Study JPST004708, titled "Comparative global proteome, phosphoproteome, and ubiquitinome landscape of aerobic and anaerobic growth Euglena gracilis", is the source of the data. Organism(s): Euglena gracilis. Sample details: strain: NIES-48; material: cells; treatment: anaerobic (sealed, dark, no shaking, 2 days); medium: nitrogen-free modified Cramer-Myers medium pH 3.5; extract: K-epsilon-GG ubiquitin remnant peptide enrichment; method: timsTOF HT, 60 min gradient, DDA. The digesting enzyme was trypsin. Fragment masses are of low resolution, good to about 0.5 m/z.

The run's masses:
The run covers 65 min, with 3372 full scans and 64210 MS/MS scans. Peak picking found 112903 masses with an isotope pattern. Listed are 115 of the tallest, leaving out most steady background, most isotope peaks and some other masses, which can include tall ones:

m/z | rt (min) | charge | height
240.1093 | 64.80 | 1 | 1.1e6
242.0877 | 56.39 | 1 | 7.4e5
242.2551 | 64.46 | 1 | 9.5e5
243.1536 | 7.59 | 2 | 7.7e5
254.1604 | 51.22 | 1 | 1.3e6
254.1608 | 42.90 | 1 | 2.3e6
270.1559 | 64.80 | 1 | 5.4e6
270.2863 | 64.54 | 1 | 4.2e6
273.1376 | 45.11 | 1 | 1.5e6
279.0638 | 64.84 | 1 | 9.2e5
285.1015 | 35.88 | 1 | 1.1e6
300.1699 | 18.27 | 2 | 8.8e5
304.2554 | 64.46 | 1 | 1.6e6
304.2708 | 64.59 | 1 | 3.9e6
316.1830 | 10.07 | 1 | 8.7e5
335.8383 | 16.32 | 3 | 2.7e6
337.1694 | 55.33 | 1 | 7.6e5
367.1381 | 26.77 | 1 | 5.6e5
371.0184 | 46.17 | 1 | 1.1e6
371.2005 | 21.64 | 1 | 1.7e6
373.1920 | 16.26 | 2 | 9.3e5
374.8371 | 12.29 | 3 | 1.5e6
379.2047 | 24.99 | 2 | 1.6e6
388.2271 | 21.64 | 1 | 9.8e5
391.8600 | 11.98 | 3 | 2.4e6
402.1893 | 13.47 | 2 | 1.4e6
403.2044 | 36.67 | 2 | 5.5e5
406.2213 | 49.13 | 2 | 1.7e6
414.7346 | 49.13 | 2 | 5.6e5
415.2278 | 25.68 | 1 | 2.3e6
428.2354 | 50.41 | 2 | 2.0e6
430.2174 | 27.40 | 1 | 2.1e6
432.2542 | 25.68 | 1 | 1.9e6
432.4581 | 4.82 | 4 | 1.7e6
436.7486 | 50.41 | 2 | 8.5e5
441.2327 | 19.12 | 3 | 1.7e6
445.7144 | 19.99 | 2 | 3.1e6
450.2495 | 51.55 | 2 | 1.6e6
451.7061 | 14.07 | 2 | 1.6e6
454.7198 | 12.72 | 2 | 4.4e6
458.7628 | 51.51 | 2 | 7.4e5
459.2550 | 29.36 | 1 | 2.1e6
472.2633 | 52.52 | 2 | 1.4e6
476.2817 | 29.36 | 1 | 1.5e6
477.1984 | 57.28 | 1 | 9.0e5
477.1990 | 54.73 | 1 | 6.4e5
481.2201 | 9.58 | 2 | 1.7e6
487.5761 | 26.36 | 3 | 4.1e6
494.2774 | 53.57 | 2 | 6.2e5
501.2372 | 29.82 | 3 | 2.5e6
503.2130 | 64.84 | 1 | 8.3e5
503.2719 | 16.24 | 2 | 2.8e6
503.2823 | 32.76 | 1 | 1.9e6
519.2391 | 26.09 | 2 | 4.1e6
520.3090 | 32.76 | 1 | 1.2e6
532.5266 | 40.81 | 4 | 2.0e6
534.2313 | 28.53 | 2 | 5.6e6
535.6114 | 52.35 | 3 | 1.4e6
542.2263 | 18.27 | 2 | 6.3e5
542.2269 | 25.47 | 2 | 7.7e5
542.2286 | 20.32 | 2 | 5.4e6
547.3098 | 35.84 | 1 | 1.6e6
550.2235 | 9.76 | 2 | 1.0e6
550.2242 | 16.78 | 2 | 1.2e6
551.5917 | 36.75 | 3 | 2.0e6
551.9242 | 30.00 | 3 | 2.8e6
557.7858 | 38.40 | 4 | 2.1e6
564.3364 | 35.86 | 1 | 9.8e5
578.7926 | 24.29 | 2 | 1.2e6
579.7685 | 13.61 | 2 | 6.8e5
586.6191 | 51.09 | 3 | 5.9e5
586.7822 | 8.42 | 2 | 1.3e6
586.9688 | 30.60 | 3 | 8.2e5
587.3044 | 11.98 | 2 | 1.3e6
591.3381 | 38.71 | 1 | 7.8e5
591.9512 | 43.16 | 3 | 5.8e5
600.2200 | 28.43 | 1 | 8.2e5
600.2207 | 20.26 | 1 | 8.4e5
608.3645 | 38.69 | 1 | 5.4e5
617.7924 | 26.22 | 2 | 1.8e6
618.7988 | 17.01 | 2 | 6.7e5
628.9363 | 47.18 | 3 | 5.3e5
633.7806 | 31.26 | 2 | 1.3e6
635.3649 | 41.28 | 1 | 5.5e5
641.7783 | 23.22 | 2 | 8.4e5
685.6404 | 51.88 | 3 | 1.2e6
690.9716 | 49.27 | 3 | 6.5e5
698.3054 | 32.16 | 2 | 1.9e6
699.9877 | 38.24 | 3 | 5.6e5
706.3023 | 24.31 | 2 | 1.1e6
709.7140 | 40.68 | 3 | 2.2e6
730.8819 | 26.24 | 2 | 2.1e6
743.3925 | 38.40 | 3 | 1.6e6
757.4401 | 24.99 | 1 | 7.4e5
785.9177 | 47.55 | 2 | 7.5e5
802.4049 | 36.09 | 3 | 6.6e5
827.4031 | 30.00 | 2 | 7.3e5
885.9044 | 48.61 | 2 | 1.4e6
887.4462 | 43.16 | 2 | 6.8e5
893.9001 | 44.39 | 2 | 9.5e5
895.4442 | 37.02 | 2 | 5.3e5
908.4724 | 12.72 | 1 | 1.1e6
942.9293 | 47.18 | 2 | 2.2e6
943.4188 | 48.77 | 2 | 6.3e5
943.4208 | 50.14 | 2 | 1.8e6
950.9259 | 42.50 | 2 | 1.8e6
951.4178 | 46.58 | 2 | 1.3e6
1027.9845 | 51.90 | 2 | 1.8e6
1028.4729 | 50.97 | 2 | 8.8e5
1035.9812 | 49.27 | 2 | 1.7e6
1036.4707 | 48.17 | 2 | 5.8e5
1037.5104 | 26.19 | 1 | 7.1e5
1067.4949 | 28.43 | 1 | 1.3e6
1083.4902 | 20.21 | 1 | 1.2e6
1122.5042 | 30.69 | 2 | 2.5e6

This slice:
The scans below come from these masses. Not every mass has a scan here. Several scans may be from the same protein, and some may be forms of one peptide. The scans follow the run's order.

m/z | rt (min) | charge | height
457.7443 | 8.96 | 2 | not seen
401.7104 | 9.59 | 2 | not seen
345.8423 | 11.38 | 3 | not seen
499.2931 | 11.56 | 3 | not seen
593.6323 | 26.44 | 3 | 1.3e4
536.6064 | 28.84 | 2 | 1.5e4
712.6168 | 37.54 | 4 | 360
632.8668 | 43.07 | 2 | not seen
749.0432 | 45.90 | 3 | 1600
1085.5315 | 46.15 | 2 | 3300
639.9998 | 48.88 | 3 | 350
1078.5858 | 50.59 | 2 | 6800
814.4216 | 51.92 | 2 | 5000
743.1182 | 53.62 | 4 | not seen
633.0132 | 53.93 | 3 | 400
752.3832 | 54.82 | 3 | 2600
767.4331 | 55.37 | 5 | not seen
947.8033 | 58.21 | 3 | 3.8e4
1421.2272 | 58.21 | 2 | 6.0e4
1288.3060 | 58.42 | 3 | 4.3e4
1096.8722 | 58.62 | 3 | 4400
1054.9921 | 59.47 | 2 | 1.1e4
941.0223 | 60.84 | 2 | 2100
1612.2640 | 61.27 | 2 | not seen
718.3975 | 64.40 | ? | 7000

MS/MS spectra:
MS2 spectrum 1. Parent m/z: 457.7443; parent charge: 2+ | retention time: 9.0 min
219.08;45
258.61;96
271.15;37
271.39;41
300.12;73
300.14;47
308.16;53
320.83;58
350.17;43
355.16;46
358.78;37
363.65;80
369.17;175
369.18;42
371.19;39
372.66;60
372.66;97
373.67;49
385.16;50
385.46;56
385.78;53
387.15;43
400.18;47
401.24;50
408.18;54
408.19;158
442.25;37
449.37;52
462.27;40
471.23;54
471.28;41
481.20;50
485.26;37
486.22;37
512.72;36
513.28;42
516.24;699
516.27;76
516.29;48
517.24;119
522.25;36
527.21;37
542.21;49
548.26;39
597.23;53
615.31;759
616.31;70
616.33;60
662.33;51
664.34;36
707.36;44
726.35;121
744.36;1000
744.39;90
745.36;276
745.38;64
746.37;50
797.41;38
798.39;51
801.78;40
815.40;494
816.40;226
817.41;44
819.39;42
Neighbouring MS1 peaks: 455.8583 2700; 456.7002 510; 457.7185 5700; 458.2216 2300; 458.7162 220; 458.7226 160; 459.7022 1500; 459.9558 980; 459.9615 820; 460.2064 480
Annotation:
y3 369.17
y4 516.24
y4^2+ 258.61
y5 615.31
y6 744.36
y6^2+ 372.66
y7 815.40
y7^2+ 408.19
b3 300.12
y6-H2O 726.35
y7-H2O 797.41
y7-NH3 798.39
y5 M+1 616.31
y7 M+1 816.40
Proposed peptides:
#1 VAEVFHGR (confidence 99%)
Protein: Chloroplast light-harvesting complex I protein Lhca1 (A4QPI5, Euglena gracilis)

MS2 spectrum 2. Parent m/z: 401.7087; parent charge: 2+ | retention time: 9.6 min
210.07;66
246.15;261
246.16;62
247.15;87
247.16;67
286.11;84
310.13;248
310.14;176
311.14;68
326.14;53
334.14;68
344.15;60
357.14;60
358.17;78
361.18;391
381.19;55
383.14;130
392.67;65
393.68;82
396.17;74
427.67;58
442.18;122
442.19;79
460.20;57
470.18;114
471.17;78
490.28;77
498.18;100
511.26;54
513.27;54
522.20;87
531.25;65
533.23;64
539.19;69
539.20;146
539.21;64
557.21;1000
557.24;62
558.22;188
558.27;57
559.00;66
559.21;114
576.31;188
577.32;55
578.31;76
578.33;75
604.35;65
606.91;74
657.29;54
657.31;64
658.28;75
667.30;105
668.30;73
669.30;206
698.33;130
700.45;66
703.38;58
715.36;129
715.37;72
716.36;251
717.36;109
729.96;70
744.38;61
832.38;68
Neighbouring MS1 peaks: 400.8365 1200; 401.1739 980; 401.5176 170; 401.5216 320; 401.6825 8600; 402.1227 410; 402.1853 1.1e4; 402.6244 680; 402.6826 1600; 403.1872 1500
Annotation: nothing assigned
Proposed peptides: unidentified

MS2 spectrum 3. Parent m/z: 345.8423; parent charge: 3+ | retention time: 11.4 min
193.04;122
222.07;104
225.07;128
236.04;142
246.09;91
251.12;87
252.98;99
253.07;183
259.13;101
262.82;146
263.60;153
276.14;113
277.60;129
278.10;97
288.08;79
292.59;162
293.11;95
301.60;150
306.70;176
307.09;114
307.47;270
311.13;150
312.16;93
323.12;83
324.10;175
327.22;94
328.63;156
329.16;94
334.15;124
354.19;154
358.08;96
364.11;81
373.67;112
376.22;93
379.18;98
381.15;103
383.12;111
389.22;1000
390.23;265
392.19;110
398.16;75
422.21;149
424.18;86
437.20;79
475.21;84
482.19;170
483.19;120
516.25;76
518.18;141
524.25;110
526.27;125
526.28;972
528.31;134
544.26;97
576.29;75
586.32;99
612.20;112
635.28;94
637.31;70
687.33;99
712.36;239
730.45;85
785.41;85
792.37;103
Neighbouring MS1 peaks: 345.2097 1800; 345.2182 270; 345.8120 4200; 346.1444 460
Annotation:
y2 276.14
y3 389.22
y4 526.28
y4^2+ 263.60
y5 712.36
y6^2+ 392.19
b2 253.07
b7^3+ 288.08
y2-NH3 259.13
a2 225.07
b3 or b5^2+ 324.10
y3 M+1 390.23
Proposed peptides:
#1 DHAWHLTR (confidence 98%)
Protein: Pyruvate dehydrogenase E1 component subunit alpha (pdh, Q6KCM1, Euglena gracilis)

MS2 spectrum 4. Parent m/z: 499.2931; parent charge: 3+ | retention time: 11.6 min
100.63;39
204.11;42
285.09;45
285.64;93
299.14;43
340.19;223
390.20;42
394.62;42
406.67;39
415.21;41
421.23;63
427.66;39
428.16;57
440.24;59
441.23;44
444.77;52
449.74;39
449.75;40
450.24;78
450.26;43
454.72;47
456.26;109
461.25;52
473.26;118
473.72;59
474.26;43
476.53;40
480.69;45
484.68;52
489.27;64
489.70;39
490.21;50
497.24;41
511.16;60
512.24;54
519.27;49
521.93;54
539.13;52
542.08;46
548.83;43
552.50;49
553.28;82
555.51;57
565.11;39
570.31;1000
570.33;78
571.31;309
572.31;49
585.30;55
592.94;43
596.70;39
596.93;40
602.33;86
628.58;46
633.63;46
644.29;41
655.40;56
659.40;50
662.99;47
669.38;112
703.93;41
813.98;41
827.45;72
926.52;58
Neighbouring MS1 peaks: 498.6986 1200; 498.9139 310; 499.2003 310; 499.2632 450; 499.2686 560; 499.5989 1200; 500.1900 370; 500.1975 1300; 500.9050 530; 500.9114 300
Annotation:
y4 473.26
y5 570.31
y5^2+ 285.64
y6 669.38
b5 585.30
b6 827.45
b7 926.52
y5-NH3 553.28
b3-NH3 340.19
b4 or y7^2+ 456.26
Proposed peptides:
#1 KEVVEK(+114.04)VPAVQR (confidence 95%)
Protein: 40S small subunit ribosomal protein uS11 (A0A7L5NT04, Euglena gracilis)

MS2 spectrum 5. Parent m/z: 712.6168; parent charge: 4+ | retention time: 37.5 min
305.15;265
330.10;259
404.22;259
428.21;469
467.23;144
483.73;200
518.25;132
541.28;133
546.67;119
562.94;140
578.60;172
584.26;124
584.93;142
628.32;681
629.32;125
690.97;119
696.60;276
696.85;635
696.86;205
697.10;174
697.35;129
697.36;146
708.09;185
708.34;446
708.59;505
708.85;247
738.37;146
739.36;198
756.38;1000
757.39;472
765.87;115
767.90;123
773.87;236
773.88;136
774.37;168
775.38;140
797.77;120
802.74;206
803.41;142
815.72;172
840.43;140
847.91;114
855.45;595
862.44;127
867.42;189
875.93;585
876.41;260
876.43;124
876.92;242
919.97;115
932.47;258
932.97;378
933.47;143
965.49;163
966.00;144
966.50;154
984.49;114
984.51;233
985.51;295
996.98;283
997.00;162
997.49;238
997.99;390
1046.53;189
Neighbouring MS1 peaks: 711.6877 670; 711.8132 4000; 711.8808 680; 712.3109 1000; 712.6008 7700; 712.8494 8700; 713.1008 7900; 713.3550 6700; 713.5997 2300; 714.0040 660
Annotation:
y3 305.15
y4 404.22
y5 541.28
y6 628.32
y7 756.38
y8 855.45
y8^2+ 428.21
y9 984.51
b3 330.10
b14^2+ 773.87
b15^2+ 847.91
b16^2+ 875.93
b17^2+ 932.97
b18^2+ 996.98
b19^2+ 1046.53
y7-H2O 738.37
y7-NH3 739.36
precursor-H2O^4+ 708.34
y6 M+1 629.32
y7 M+1 757.39
Proposed peptides:
#1 EAEIKNGRLAM(+15.99)IGM(+15.99)FGLEVQSHVTGK (confidence 99%)
Protein: Chloroplast light-harvesting complex I protein Lhca1 (A4QPI5, Euglena gracilis)

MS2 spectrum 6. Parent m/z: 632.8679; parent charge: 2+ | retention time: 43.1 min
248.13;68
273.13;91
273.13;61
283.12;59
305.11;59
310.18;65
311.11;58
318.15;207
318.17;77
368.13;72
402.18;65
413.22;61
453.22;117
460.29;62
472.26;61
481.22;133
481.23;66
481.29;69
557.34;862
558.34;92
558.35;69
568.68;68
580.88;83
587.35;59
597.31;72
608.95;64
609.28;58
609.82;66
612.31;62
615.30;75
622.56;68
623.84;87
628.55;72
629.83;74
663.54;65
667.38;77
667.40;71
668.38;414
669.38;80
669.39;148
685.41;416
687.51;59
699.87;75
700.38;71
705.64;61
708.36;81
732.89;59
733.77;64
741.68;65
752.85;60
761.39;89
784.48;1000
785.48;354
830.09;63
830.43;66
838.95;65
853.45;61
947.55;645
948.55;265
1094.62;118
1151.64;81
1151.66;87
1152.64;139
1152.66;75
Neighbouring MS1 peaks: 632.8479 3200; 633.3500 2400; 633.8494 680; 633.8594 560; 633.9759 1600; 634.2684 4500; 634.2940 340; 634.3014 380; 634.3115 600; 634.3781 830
Annotation:
y2 248.13
y4 460.29
y5 557.34
y6 685.41
y7 784.48
y8 947.55
y9 1094.62
y10 1151.66
b3 318.15
b4 481.22
b6 708.36
y6-H2O 667.38
y6-NH3 668.38
a4 453.22
precursor-H2O^2+ 623.84
y5 M+1 558.34
y6-NH3 M+1 669.38
y7 M+1 785.48
y8 M+1 948.55
Proposed peptides:
#1 LGFYVQPLVTK (confidence 99%)
Protein: Light harvesting chlorophyll a /b binding protein of PSII (LHCPII, Q39725, Euglena gracilis)

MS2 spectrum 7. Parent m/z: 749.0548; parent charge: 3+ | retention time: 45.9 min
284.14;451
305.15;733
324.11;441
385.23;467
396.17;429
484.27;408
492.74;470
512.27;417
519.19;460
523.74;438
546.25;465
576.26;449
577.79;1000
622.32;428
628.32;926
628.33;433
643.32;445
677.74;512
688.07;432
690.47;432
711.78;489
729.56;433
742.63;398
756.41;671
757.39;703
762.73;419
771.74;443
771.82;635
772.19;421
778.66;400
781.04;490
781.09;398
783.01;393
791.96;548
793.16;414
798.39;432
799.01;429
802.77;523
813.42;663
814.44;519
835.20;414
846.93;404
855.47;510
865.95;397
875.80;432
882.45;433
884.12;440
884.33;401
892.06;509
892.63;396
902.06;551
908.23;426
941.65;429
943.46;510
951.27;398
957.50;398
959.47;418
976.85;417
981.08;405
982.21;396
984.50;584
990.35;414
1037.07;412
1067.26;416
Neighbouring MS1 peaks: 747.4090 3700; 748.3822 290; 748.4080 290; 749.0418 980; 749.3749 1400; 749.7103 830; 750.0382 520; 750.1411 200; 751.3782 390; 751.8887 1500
Relative to scan 5, the neutral mass is about 602.30 Da lighter. Recurring here: that scan's y3, y6, y8 and y9.
Annotation:
y3 305.15
y6 628.32
y8 855.47
y9 984.50
y11^2+ 577.79
y18^2+ 959.47
b5 512.27
b6 643.32
b8 813.42
b10^2+ 546.25
y7 or b7 756.41
Proposed peptides:
#1 NGRLAMIGMFGLEVQSHVTGK (confidence 99%)
Protein: Chloroplast light-harvesting complex I protein Lhca1 (A4QPI5, Euglena gracilis)

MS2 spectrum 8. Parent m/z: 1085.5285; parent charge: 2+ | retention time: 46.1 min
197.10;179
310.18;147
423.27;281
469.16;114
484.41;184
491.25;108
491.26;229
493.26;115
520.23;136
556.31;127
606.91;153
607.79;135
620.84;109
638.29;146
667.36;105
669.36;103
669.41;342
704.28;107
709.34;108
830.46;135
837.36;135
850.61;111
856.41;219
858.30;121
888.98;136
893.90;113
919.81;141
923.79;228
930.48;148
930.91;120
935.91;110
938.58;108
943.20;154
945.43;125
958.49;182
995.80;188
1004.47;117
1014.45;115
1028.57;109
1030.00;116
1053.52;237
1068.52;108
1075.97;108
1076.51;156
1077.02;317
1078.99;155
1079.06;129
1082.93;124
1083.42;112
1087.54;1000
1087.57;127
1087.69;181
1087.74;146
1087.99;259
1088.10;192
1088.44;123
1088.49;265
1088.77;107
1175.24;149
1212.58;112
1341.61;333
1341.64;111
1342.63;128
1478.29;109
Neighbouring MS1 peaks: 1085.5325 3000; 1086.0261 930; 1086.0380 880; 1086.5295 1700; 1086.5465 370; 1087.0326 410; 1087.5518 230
Annotation:
y5 491.26
y6 638.29
y7 709.34
y8 856.41
y11 1212.58
y11^2+ 606.91
y12 1341.61
y16^2+ 930.91
b3 310.18
b4 423.27
b6 669.41
b8 958.49
a8 930.48
precursor-H2O^2+ 1076.51
Proposed peptides:
#1 LPVIFVC(+57.02)ENNQFAM(+15.99)GTSVK (confidence 99%)
Protein: Pyruvate dehydrogenase E1 component subunit alpha (pdh, Q6KCM1, Euglena gracilis)

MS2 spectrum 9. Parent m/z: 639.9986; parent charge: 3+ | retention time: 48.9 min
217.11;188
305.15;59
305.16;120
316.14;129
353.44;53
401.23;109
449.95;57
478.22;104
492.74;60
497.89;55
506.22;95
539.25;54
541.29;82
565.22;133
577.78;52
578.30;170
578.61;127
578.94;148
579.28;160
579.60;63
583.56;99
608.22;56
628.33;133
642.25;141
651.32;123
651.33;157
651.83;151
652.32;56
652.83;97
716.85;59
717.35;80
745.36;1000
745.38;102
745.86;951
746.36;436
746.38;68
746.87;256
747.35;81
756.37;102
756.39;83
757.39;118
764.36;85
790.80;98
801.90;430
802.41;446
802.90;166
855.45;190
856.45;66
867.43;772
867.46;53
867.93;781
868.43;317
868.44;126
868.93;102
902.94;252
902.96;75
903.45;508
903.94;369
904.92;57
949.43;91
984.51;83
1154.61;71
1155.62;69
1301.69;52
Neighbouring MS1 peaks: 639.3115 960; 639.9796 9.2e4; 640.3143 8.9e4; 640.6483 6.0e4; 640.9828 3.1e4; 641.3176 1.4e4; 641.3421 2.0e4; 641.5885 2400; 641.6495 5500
Compared with scan 7, this peptide measures about 327.17 Da lighter. The peaks in common include that scan's y3, y6, y8 and y9. Moved by the same mass: scan 7's b6 to 316.14 (b3 here).
Annotation:
y3 305.16
y5 541.29
y6 628.33
y7 756.37
y8 855.45
y9 984.51
y9^2+ 492.74
y11 1154.61
y11^2+ 578.30
y12 1301.69
y12^2+ 651.33
y13^2+ 717.35
y14^2+ 745.36
y15^2+ 802.41
y16^2+ 867.93
y16^3+ 578.94
y17^2+ 903.45
b3 316.14
b7 764.36
a4 401.23
y8 M+1 856.45
Proposed peptides:
#1 LAMIGMFGLEVQSHVTGK (confidence 99%)
Protein: Chloroplast light-harvesting complex I protein Lhca1 (A4QPI5, Euglena gracilis)

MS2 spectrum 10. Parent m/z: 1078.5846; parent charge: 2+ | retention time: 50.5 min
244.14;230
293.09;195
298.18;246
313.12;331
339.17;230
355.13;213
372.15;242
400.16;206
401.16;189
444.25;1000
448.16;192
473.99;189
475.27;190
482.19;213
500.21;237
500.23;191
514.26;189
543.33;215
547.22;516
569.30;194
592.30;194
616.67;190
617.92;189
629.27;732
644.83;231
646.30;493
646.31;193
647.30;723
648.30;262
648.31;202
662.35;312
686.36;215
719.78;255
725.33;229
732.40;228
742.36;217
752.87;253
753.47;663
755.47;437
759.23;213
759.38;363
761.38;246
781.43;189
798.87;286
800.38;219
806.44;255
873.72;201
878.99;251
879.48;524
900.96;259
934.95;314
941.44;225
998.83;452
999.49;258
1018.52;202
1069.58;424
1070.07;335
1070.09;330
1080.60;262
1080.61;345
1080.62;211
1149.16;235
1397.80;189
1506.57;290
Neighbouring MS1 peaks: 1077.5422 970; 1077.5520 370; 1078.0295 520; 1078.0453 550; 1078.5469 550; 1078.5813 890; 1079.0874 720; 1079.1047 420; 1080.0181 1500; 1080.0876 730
Annotation:
y2 244.14
y4 444.25
y5 543.33
y7 753.47
y13 1397.80
y16^2+ 879.48
b4 400.16
b5 547.22
b6 646.30
b7 759.38
y3-H2O 339.17
b6-NH3 629.27
b7-NH3 742.36
a4 372.15
precursor-H2O^2+ 1069.58
Proposed peptides:
#1 ADNVFVIGSSIYHPLVSLPK (confidence 90%)
Protein: 40S ribosomal protein S4 (A0A7L5NVH6, Euglena gracilis)

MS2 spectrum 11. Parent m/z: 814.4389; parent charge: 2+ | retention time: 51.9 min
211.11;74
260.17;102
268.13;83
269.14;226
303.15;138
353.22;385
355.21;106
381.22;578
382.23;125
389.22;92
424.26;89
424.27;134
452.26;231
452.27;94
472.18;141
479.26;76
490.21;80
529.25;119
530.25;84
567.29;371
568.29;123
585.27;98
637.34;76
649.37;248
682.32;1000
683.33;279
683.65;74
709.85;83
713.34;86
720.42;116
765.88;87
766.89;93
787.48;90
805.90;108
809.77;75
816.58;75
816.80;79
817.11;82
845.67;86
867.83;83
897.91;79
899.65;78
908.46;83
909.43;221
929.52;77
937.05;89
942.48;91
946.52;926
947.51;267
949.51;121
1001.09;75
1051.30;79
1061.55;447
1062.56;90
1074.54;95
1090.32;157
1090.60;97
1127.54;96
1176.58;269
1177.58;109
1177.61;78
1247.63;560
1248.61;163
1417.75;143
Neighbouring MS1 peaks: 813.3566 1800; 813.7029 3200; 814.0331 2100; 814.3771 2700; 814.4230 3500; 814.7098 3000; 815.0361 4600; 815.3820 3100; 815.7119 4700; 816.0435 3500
Annotation:
y2 260.17
y3 389.22
y5 649.37
y6 720.42
y8 946.52
y9 1061.55
y10 1176.58
y11 1247.63
y13 1417.75
y13^2+ 709.85
y14^2+ 765.88
b2 211.11
b3 268.13
b4 381.22
b5 452.26
b6 567.29
b7 682.32
b9 908.46
y8-NH3 929.52
a4 353.22
a5 424.27
b4 M+1 382.23
b6 M+1 568.29
b7 M+1 683.33
y8 M+1 947.51
y9 M+1 1062.56
y10 M+1 1177.58
y11 M+1 1248.61
Proposed peptides:
#1 PLGLADDPEAFLELK (confidence 99%)
Protein: Light harvesting chlorophyll a /b binding protein of PSII (LHCPII, Q39725, Euglena gracilis)

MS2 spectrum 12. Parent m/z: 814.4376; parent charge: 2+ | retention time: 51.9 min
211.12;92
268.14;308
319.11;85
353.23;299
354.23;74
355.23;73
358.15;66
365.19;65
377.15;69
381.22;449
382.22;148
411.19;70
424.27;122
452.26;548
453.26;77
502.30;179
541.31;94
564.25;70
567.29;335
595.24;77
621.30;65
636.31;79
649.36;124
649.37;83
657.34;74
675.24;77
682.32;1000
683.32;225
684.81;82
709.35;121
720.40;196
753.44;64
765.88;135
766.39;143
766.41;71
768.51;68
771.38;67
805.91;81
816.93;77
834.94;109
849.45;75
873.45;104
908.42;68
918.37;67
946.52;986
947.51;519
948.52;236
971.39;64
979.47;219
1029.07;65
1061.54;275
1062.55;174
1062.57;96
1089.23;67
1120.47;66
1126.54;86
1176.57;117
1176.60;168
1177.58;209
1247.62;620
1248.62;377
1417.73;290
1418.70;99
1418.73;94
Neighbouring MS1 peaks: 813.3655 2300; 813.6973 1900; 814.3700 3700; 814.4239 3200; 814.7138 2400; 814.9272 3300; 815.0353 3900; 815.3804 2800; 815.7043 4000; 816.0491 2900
Same precursor as scan 11 and at about the same time. Recurring here: that scan's b9, y5, y6, y8, y9, y10, y11 and y13.
Annotation:
y4 502.30
y5 649.36
y6 720.40
y7 849.45
y8 946.52
y9 1061.54
y10 1176.60
y11 1247.62
y13 1417.73
y13^2+ 709.35
y14^2+ 766.39
b2 211.12
b3 268.14
b4 381.22
b5 452.26
b6 567.29
b7 682.32
b9 908.42
b10 979.47
b11 1126.54
a4 353.23
a5 424.27
b4 M+1 382.22
b5 M+1 453.26
b7 M+1 683.32
y8 M+1 947.51
y9 M+1 1062.55
y11 M+1 1248.62
y13 M+1 1418.70
Proposed peptides:
#1 PLGLADDPEAFLELK (confidence 99%)
Protein: Light harvesting chlorophyll a /b binding protein of PSII (LHCPII, Q39725, Euglena gracilis)

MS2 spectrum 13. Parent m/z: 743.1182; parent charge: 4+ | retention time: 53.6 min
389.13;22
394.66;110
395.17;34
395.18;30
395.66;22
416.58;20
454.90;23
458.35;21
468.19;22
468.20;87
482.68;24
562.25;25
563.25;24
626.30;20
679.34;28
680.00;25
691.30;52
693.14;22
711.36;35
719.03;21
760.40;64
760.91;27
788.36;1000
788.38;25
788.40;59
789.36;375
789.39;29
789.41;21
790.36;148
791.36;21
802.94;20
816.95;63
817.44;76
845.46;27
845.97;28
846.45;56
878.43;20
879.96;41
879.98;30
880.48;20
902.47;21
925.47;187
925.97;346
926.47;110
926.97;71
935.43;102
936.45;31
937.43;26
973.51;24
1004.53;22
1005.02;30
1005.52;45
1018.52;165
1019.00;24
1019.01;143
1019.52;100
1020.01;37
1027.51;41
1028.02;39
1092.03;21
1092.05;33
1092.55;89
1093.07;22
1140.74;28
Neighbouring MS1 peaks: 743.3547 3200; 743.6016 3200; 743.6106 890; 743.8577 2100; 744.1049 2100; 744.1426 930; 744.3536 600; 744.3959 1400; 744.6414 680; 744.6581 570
Annotation:
y4 562.25
y5 691.30
y6 788.36
y6^2+ 394.66
y7 935.43
y15^2+ 925.97
b17^2+ 925.47
b18^2+ 1018.52
y7^2+ or b13-H2O^3+ 468.20
y7 M+1 936.45
Proposed peptides:
#1 VAQVIHGRWAMLGVLGC(+57.02)WFPEC(+57.02)INR (confidence 90%)
Protein: Light harvesting chlorophyll a /b binding protein of PSII (LHCPII, Q39725, Euglena gracilis)

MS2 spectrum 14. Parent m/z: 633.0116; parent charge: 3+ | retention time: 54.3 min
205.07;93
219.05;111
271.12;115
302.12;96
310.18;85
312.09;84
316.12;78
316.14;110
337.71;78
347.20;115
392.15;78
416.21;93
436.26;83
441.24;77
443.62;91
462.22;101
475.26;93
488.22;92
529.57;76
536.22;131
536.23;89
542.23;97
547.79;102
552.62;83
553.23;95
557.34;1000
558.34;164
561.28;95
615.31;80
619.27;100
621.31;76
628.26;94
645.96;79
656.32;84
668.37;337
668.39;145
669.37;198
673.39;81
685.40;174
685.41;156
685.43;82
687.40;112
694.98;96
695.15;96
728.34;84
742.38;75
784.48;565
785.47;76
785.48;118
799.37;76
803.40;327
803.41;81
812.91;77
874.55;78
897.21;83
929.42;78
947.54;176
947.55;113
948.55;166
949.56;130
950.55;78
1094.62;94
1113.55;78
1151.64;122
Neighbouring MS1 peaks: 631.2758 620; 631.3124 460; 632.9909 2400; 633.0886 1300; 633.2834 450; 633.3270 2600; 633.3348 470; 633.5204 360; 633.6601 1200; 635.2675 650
Compared with scan 6, the neutral mass is about 632.29 Da heavier. The peaks in common include scan 6's y5, y6, y7, y8, y9 and y10. Moved by the same mass: scan 6's b4 to 1113.55 (b10 here).
Annotation:
y3 347.20
y5 557.34
y6 685.40
y7 784.48
y8 947.54
y9 1094.62
y9^2+ 547.79
y10 1151.64
y13^2+ 742.38
b3 316.14
b8 803.40
b10 1113.55
y6-NH3 668.37
b6-H2O 615.31
b7-H2O 728.34
y5 M+1 558.34
Proposed peptides:
#1 LAMVAM(+15.99)LGFYVQPLVTK (confidence 80%)
#2 LAM(+15.99)VAMLGFYVQPLVTK (confidence 15%)
Protein: Light harvesting chlorophyll a /b binding protein of PSII (LHCPII, Q39725, Euglena gracilis)

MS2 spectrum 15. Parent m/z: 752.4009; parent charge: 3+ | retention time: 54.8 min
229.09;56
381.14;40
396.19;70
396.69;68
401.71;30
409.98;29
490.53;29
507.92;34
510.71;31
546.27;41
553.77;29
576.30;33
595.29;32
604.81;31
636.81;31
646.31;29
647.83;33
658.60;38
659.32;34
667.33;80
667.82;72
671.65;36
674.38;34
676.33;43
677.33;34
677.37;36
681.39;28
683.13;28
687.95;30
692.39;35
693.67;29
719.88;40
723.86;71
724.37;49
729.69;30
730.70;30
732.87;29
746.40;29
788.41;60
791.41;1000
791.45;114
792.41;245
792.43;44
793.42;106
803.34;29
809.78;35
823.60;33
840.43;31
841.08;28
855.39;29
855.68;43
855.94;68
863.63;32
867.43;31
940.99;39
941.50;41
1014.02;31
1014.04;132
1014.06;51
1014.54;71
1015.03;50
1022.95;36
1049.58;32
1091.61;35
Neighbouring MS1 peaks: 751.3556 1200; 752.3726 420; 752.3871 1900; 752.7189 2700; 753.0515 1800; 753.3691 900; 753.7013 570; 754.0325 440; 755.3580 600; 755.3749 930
Annotation:
y5 595.29
y7 791.41
y17^2+ 1014.04
b2 229.09
b5 546.27
b6 788.41
b12^2+ 732.87
b11-H2O^2+ 667.33
Proposed peptides:
#1 VEFGLK(+114.04)LFESSIPVDSVFK (confidence 99%)
Protein: 60S large subunit ribosomal protein uL3 (A0A7L5NVJ1, Euglena gracilis)

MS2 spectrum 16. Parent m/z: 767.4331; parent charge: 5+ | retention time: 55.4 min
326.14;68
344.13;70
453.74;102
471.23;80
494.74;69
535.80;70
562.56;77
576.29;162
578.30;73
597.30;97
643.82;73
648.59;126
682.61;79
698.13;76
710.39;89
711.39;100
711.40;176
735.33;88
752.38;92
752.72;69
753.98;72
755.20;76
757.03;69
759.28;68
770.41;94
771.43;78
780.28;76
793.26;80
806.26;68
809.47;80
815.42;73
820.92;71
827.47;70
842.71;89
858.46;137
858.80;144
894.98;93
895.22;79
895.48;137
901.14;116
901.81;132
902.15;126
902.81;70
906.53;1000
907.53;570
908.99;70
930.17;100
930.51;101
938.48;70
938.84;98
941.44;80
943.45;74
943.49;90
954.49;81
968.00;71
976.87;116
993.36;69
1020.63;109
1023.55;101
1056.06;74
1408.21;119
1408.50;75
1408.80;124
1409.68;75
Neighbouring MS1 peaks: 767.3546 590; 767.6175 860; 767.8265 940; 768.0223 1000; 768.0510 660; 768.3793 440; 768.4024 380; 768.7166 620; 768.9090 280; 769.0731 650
Annotation:
y5 597.30
y6 710.39
y7 809.47
y8 906.53
y8^2+ 453.74
b8 943.49
b22^3+ 858.80
b24^2+ 1408.21
b25^3+ 976.87
y16^2+ or b15^2+ 894.98
b17^2+ or y18^2+ 1023.55
y8 M+1 907.53
Proposed peptides:
#1 TQKVEIEDAFILLC(+57.02)QKKVSTIQQILPVLEHIAK (confidence 90%)
Protein: Chaperonin CPN60, mitochondrial (HSP60, Q39727, Euglena gracilis)

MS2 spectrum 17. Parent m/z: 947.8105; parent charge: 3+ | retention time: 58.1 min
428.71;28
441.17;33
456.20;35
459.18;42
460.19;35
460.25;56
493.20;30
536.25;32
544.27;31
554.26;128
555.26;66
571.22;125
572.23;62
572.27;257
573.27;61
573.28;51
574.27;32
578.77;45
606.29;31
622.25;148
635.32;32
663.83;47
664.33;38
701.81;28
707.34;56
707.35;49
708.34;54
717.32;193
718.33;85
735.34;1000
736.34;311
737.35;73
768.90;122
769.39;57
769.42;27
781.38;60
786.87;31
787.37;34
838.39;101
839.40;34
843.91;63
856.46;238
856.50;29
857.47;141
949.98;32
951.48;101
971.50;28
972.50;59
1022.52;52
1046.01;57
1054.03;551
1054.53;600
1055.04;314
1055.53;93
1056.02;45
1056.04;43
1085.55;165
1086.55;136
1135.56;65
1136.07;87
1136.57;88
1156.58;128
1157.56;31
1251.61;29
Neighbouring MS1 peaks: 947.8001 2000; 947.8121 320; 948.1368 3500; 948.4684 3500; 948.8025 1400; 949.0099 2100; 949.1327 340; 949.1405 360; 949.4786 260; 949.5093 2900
Annotation:
y4 460.25
y8 856.46
y8^2+ 428.71
y9 971.50
y10 1085.55
y11 1156.58
y11^2+ 578.77
y12^2+ 635.32
y13^2+ 663.83
y15^2+ 768.90
y21^2+ 1054.53
y22^2+ 1136.07
b4 459.18
b5 572.27
b6 735.34
b13^2+ 701.81
b15^2+ 786.87
y8-H2O 838.39
y12-H2O 1251.61
b4-H2O 441.17
b5-H2O 554.26
b6-H2O 717.32
a6 707.35
b6-H2O M+1 718.33
b6 M+1 736.34
y10 M+1 1086.55
y11 M+1 1157.56
Proposed peptides:
#1 ELDTLYPGGPFDPLGLANDPDALAELK (confidence 90%)
Protein: Light harvesting chlorophyll a /b binding protein of PSII (LHCPII, Q39725, Euglena gracilis)

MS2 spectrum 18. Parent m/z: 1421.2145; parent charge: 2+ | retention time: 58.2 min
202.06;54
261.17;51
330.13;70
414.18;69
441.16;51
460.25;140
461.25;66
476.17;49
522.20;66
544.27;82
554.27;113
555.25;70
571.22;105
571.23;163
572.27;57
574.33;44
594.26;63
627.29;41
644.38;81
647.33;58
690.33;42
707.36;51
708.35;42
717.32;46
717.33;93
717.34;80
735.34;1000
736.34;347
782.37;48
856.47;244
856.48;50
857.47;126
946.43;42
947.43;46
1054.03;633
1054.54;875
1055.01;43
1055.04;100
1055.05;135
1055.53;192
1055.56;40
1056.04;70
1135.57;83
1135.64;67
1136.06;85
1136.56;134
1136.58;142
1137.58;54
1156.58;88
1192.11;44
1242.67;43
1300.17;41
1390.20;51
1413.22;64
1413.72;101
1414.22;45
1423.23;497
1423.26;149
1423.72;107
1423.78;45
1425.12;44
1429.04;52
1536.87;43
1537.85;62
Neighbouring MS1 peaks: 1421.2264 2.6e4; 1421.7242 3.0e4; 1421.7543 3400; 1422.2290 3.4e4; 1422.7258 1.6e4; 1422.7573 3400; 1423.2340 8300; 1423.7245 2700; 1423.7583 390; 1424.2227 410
The same neutral mass as scan 17, at another charge and at about the same time. Recurring here: scan 17's b5, b6, y4, y8, y11, y21^2+ and y22^2+.
Annotation:
y4 460.25
y6 644.38
y8 856.47
y11 1156.58
y15 1536.87
y21^2+ 1054.54
y22^2+ 1136.06
y23^2+ 1192.11
y24^2+ 1242.67
y25^2+ 1300.17
b5 572.27
b6 735.34
b9 946.43
y6-NH3 627.29
b4-H2O 441.16
b5-H2O 554.27
b6-H2O 717.33
a3 330.13
a5 544.27
a6 707.36
b6 M+1 736.34
Proposed peptides:
#1 ELDTLYPGGPFDPLGLANDPDALAELK (confidence 90%)
Protein: Light harvesting chlorophyll a /b binding protein of PSII (LHCPII, Q39725, Euglena gracilis)

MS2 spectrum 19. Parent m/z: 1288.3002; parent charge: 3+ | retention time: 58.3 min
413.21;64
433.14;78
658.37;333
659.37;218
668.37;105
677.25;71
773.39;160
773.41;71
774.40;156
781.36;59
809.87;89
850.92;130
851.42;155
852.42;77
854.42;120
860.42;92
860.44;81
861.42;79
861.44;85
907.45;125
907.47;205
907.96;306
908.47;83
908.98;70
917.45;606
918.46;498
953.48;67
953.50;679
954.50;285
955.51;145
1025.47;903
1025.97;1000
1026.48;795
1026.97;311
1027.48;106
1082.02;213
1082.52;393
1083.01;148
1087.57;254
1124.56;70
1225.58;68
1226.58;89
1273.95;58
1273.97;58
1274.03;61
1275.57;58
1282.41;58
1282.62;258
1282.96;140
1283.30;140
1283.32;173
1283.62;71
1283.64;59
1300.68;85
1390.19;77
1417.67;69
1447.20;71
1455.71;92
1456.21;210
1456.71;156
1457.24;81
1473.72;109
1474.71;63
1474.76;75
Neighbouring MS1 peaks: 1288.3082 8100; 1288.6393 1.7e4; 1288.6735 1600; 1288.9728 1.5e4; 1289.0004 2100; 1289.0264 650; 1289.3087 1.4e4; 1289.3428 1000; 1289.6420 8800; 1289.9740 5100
Annotation:
y6 658.37
y7 773.39
y8 860.42
y9 917.45
y11 1087.57
y16^2+ 809.87
y20^2+ 1025.97
y21^2+ 1082.52
y24^2+ 1225.58
y28^2+ 1455.71
b6 668.37
b8 854.42
b9 953.50
b12 1300.68
b16^2+ 850.92
b17^2+ 907.47
b28^2+ 1473.72
b12-NH3 1283.64
b9 M+1 954.50
Proposed peptides:
#1 WLGPLTGEVPSYLTGELPGDYGWDTAGLGSDPTTLAR (confidence 90%)
Protein: Light harvesting chlorophyll a /b binding protein of PSII (LHCPII, Q39725, Euglena gracilis)

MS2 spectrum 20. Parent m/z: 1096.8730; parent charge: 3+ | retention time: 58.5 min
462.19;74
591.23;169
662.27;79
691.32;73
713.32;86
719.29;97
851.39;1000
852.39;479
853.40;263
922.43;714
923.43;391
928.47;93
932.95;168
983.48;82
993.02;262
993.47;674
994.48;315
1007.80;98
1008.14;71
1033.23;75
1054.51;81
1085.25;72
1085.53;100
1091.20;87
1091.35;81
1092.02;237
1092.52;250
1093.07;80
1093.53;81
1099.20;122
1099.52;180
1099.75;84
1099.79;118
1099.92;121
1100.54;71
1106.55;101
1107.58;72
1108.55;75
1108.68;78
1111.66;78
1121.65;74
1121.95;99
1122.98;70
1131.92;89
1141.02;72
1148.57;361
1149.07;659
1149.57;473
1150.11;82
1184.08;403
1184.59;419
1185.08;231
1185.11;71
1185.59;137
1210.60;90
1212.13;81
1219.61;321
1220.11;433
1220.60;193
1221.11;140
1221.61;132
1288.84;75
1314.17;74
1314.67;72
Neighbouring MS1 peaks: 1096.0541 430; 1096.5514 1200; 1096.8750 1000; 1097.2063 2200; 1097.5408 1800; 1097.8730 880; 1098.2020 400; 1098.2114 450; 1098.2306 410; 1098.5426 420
Annotation:
y6 851.39
y7 922.43
y8 993.47
y9 1106.55
y16^2+ 928.47
y17^2+ 993.02
y24^2+ 1314.17
y28^3+ 1054.51
b4 462.19
b5 591.23
b6 662.27
b7 719.29
b18^2+ 932.95
b21^2+ 1092.52
b22^2+ 1149.07
b23^2+ 1184.08
b24^2+ 1219.61
b24-H2O^2+ 1210.60
a7 691.32
b19^2+ or y17-H2O^2+ 983.48
precursor-H2O^3+ 1091.20
y6 M+1 852.39
y7 M+1 923.43
y8 M+1 994.48
y9 M+1 1107.58
Proposed peptides:
#1 GAWFEAGDSVDGLKLGFITM(+15.99)AIAAPTEYWR (confidence 90%)
Protein: Chloroplast light-harvesting complex I protein Lhca1 (A4QPI5, Euglena gracilis)

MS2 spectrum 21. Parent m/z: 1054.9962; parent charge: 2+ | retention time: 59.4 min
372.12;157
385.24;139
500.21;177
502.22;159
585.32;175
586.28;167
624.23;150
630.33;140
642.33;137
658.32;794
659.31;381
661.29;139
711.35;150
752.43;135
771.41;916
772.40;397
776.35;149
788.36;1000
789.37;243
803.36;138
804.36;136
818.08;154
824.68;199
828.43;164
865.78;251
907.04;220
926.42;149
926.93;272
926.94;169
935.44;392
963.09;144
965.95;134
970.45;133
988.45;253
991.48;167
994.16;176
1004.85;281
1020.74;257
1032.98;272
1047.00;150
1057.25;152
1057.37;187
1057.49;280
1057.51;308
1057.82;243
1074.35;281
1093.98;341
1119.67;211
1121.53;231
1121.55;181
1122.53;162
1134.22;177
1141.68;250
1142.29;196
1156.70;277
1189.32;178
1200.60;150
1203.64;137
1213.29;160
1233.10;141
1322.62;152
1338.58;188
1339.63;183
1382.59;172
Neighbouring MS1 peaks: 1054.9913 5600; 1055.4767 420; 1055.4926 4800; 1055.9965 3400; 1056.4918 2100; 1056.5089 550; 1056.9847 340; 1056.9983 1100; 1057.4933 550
Against scan 13, this peptide measures about 860.47 Da lighter. Shared peaks include that scan's y6, y7 and y15^2+.
Annotation:
y6 788.36
y7 935.44
y8 1121.53
y10 1338.58
y15^2+ 926.42
b4 502.22
b6 658.32
b7 771.41
b8 828.43
b9 988.45
y3-NH3 385.24
b9-H2O 970.45
a6 630.33
b6 M+1 659.31
b7 M+1 772.40
y6 M+1 789.37
y10 M+1 1339.63
Proposed peptides:
#1 WAMLGVLGC(+57.02)WFPEC(+57.02)INR (confidence 98%)
Protein: Light harvesting chlorophyll a /b binding protein of PSII (LHCPII, Q39725, Euglena gracilis)

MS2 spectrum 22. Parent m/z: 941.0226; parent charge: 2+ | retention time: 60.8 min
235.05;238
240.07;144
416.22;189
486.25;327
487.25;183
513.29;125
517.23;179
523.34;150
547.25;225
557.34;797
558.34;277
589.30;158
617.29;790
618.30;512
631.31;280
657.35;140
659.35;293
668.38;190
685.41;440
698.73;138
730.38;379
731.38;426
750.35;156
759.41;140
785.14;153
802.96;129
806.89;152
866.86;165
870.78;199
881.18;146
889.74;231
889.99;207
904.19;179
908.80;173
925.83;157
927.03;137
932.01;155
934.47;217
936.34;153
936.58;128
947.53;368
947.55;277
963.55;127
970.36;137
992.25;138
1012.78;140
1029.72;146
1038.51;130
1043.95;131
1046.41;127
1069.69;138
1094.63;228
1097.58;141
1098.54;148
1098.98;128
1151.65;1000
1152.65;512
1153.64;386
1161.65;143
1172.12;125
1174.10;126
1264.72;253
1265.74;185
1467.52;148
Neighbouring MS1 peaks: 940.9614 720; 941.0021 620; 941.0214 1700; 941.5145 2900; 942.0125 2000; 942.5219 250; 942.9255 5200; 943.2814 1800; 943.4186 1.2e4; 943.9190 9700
Against scan 6, the neutral mass is about 616.31 Da heavier. Shared peaks include scan 6's y5, y6, y8, y9 and y10. Moved by the same mass: scan 6's b3 to 934.47 (b9 here), b4 to 1097.58 (b10 here).
Annotation:
y5 557.34
y6 685.41
y8 947.53
y9 1094.63
y10 1151.65
y11 1264.72
b5 486.25
b6 617.29
b7 730.38
b9 934.47
b10 1097.58
y6-NH3 668.38
a6 589.30
a8 759.41
precursor-H2O^2+ 932.01
y5 M+1 558.34
y10 M+1 1152.65
y11 M+1 1265.74
Proposed peptides:
#1 LAMVAMLGFYVQPLVTK (confidence 99%)
Protein: Light harvesting chlorophyll a /b binding protein of PSII (LHCPII, Q39725, Euglena gracilis)

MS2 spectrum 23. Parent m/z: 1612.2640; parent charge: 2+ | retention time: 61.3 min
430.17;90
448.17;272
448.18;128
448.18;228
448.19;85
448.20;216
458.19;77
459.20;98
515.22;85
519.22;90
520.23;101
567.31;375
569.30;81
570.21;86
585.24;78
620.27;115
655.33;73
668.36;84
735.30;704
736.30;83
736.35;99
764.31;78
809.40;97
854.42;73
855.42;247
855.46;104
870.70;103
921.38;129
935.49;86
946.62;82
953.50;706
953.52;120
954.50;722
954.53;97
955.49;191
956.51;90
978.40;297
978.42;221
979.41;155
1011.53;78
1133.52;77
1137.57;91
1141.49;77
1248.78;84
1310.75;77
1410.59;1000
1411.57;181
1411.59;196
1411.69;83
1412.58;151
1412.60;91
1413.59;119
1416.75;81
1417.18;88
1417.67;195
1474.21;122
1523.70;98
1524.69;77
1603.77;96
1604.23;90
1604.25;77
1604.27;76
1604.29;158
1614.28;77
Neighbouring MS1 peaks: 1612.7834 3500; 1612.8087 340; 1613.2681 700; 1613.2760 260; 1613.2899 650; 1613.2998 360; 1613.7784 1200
Against scan 19, the neutral mass is about 639.37 Da lighter. The peaks in common include that scan's b6, b8 and b9. Moved by the same mass: that scan's y11 to 448.17 (y5 here).
Annotation:
y5 448.17
y6 519.22
y7 620.27
y8 735.30
y9 921.38
y10 978.40
y11 1141.49
y14 1410.59
y15 1523.70
b5 567.31
b6 668.36
b8 854.42
b9 953.50
b11 1137.57
y5-H2O 430.17
b9-H2O 935.49
y8 M+1 736.30
y14 M+1 1411.57
y15 M+1 1524.69
Proposed peptides:
#1 WLGPLTGEVPSYLTGELPGDYGWDTAGLGSD (confidence 98%)
Protein: Light harvesting chlorophyll a /b binding protein of PSII (LHCPII, Q39725, Euglena gracilis)

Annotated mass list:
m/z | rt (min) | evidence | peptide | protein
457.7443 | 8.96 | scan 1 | VAEVFHGR | Chloroplast light-harvesting complex I protein Lhca1 (A4QPI5)
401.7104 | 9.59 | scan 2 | unknown | -
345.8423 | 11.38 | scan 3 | DHAWHLTR | pdh
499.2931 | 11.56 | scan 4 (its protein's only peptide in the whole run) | KEVVEK(+114.04)VPAVQR | 40S small subunit ribosomal protein uS11 (A0A7L5NT04) (rests on one peptide)
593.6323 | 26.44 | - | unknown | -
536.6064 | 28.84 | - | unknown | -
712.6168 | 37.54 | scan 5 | EAEIKNGRLAM(+15.99)IGM(+15.99)FGLEVQSHVTGK | Chloroplast light-harvesting complex I protein Lhca1 (A4QPI5)
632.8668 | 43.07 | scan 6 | LGFYVQPLVTK | LHCPII
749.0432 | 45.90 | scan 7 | NGRLAMIGMFGLEVQSHVTGK | Chloroplast light-harvesting complex I protein Lhca1 (A4QPI5)
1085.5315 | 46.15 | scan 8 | LPVIFVC(+57.02)ENNQFAM(+15.99)GTSVK | pdh
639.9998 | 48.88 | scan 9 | LAMIGMFGLEVQSHVTGK | Chloroplast light-harvesting complex I protein Lhca1 (A4QPI5)
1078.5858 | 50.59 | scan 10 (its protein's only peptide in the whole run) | ADNVFVIGSSIYHPLVSLPK | 40S ribosomal protein S4 (A0A7L5NVH6) (rests on one peptide)
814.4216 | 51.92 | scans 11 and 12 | PLGLADDPEAFLELK | LHCPII
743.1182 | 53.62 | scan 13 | VAQVIHGRWAMLGVLGC(+57.02)WFPEC(+57.02)INR | LHCPII
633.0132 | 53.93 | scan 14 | LAMVAM(+15.99)LGFYVQPLVTK (site uncertain) | LHCPII
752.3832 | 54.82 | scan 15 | VEFGLK(+114.04)LFESSIPVDSVFK | 60S large subunit ribosomal protein uL3 (A0A7L5NVJ1)
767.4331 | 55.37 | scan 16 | TQKVEIEDAFILLC(+57.02)QKKVSTIQQILPVLEHIAK | HSP60
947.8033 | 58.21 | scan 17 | ELDTLYPGGPFDPLGLANDPDALAELK | LHCPII
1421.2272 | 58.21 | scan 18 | ELDTLYPGGPFDPLGLANDPDALAELK | LHCPII
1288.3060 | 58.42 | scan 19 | WLGPLTGEVPSYLTGELPGDYGWDTAGLGSDPTTLAR | LHCPII
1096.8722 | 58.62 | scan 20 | GAWFEAGDSVDGLKLGFITM(+15.99)AIAAPTEYWR | Chloroplast light-harvesting complex I protein Lhca1 (A4QPI5)
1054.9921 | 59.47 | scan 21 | WAMLGVLGC(+57.02)WFPEC(+57.02)INR | LHCPII
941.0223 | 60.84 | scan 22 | LAMVAMLGFYVQPLVTK | LHCPII
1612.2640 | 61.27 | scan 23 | WLGPLTGEVPSYLTGELPGDYGWDTAGLGSD | LHCPII
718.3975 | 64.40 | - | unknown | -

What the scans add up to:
- Scans 1, 5, 7, 9 and 20: 5 peptides of Chloroplast light-harvesting complex I protein Lhca1 (A4QPI5, Euglena gracilis). These scans cover residues 574-581, 599-628 and 844-869 of its 1081 residues.
- Scans 3 and 8: 2 peptides of Pyruvate dehydrogenase E1 component subunit alpha (pdh, Q6KCM1, Euglena gracilis). These scans cover residues 108-115 and 209-227 of its 379 residues.
- Scans 6, 11, 12, 13, 14, 17, 18, 19, 21, 22 and 23: 8 peptides of Light harvesting chlorophyll a /b binding protein of PSII (LHCPII, Q39725, Euglena gracilis). These scans cover residues 47-61, 142-178, 272-298, 307-323 and 884-908 of its 1055 residues.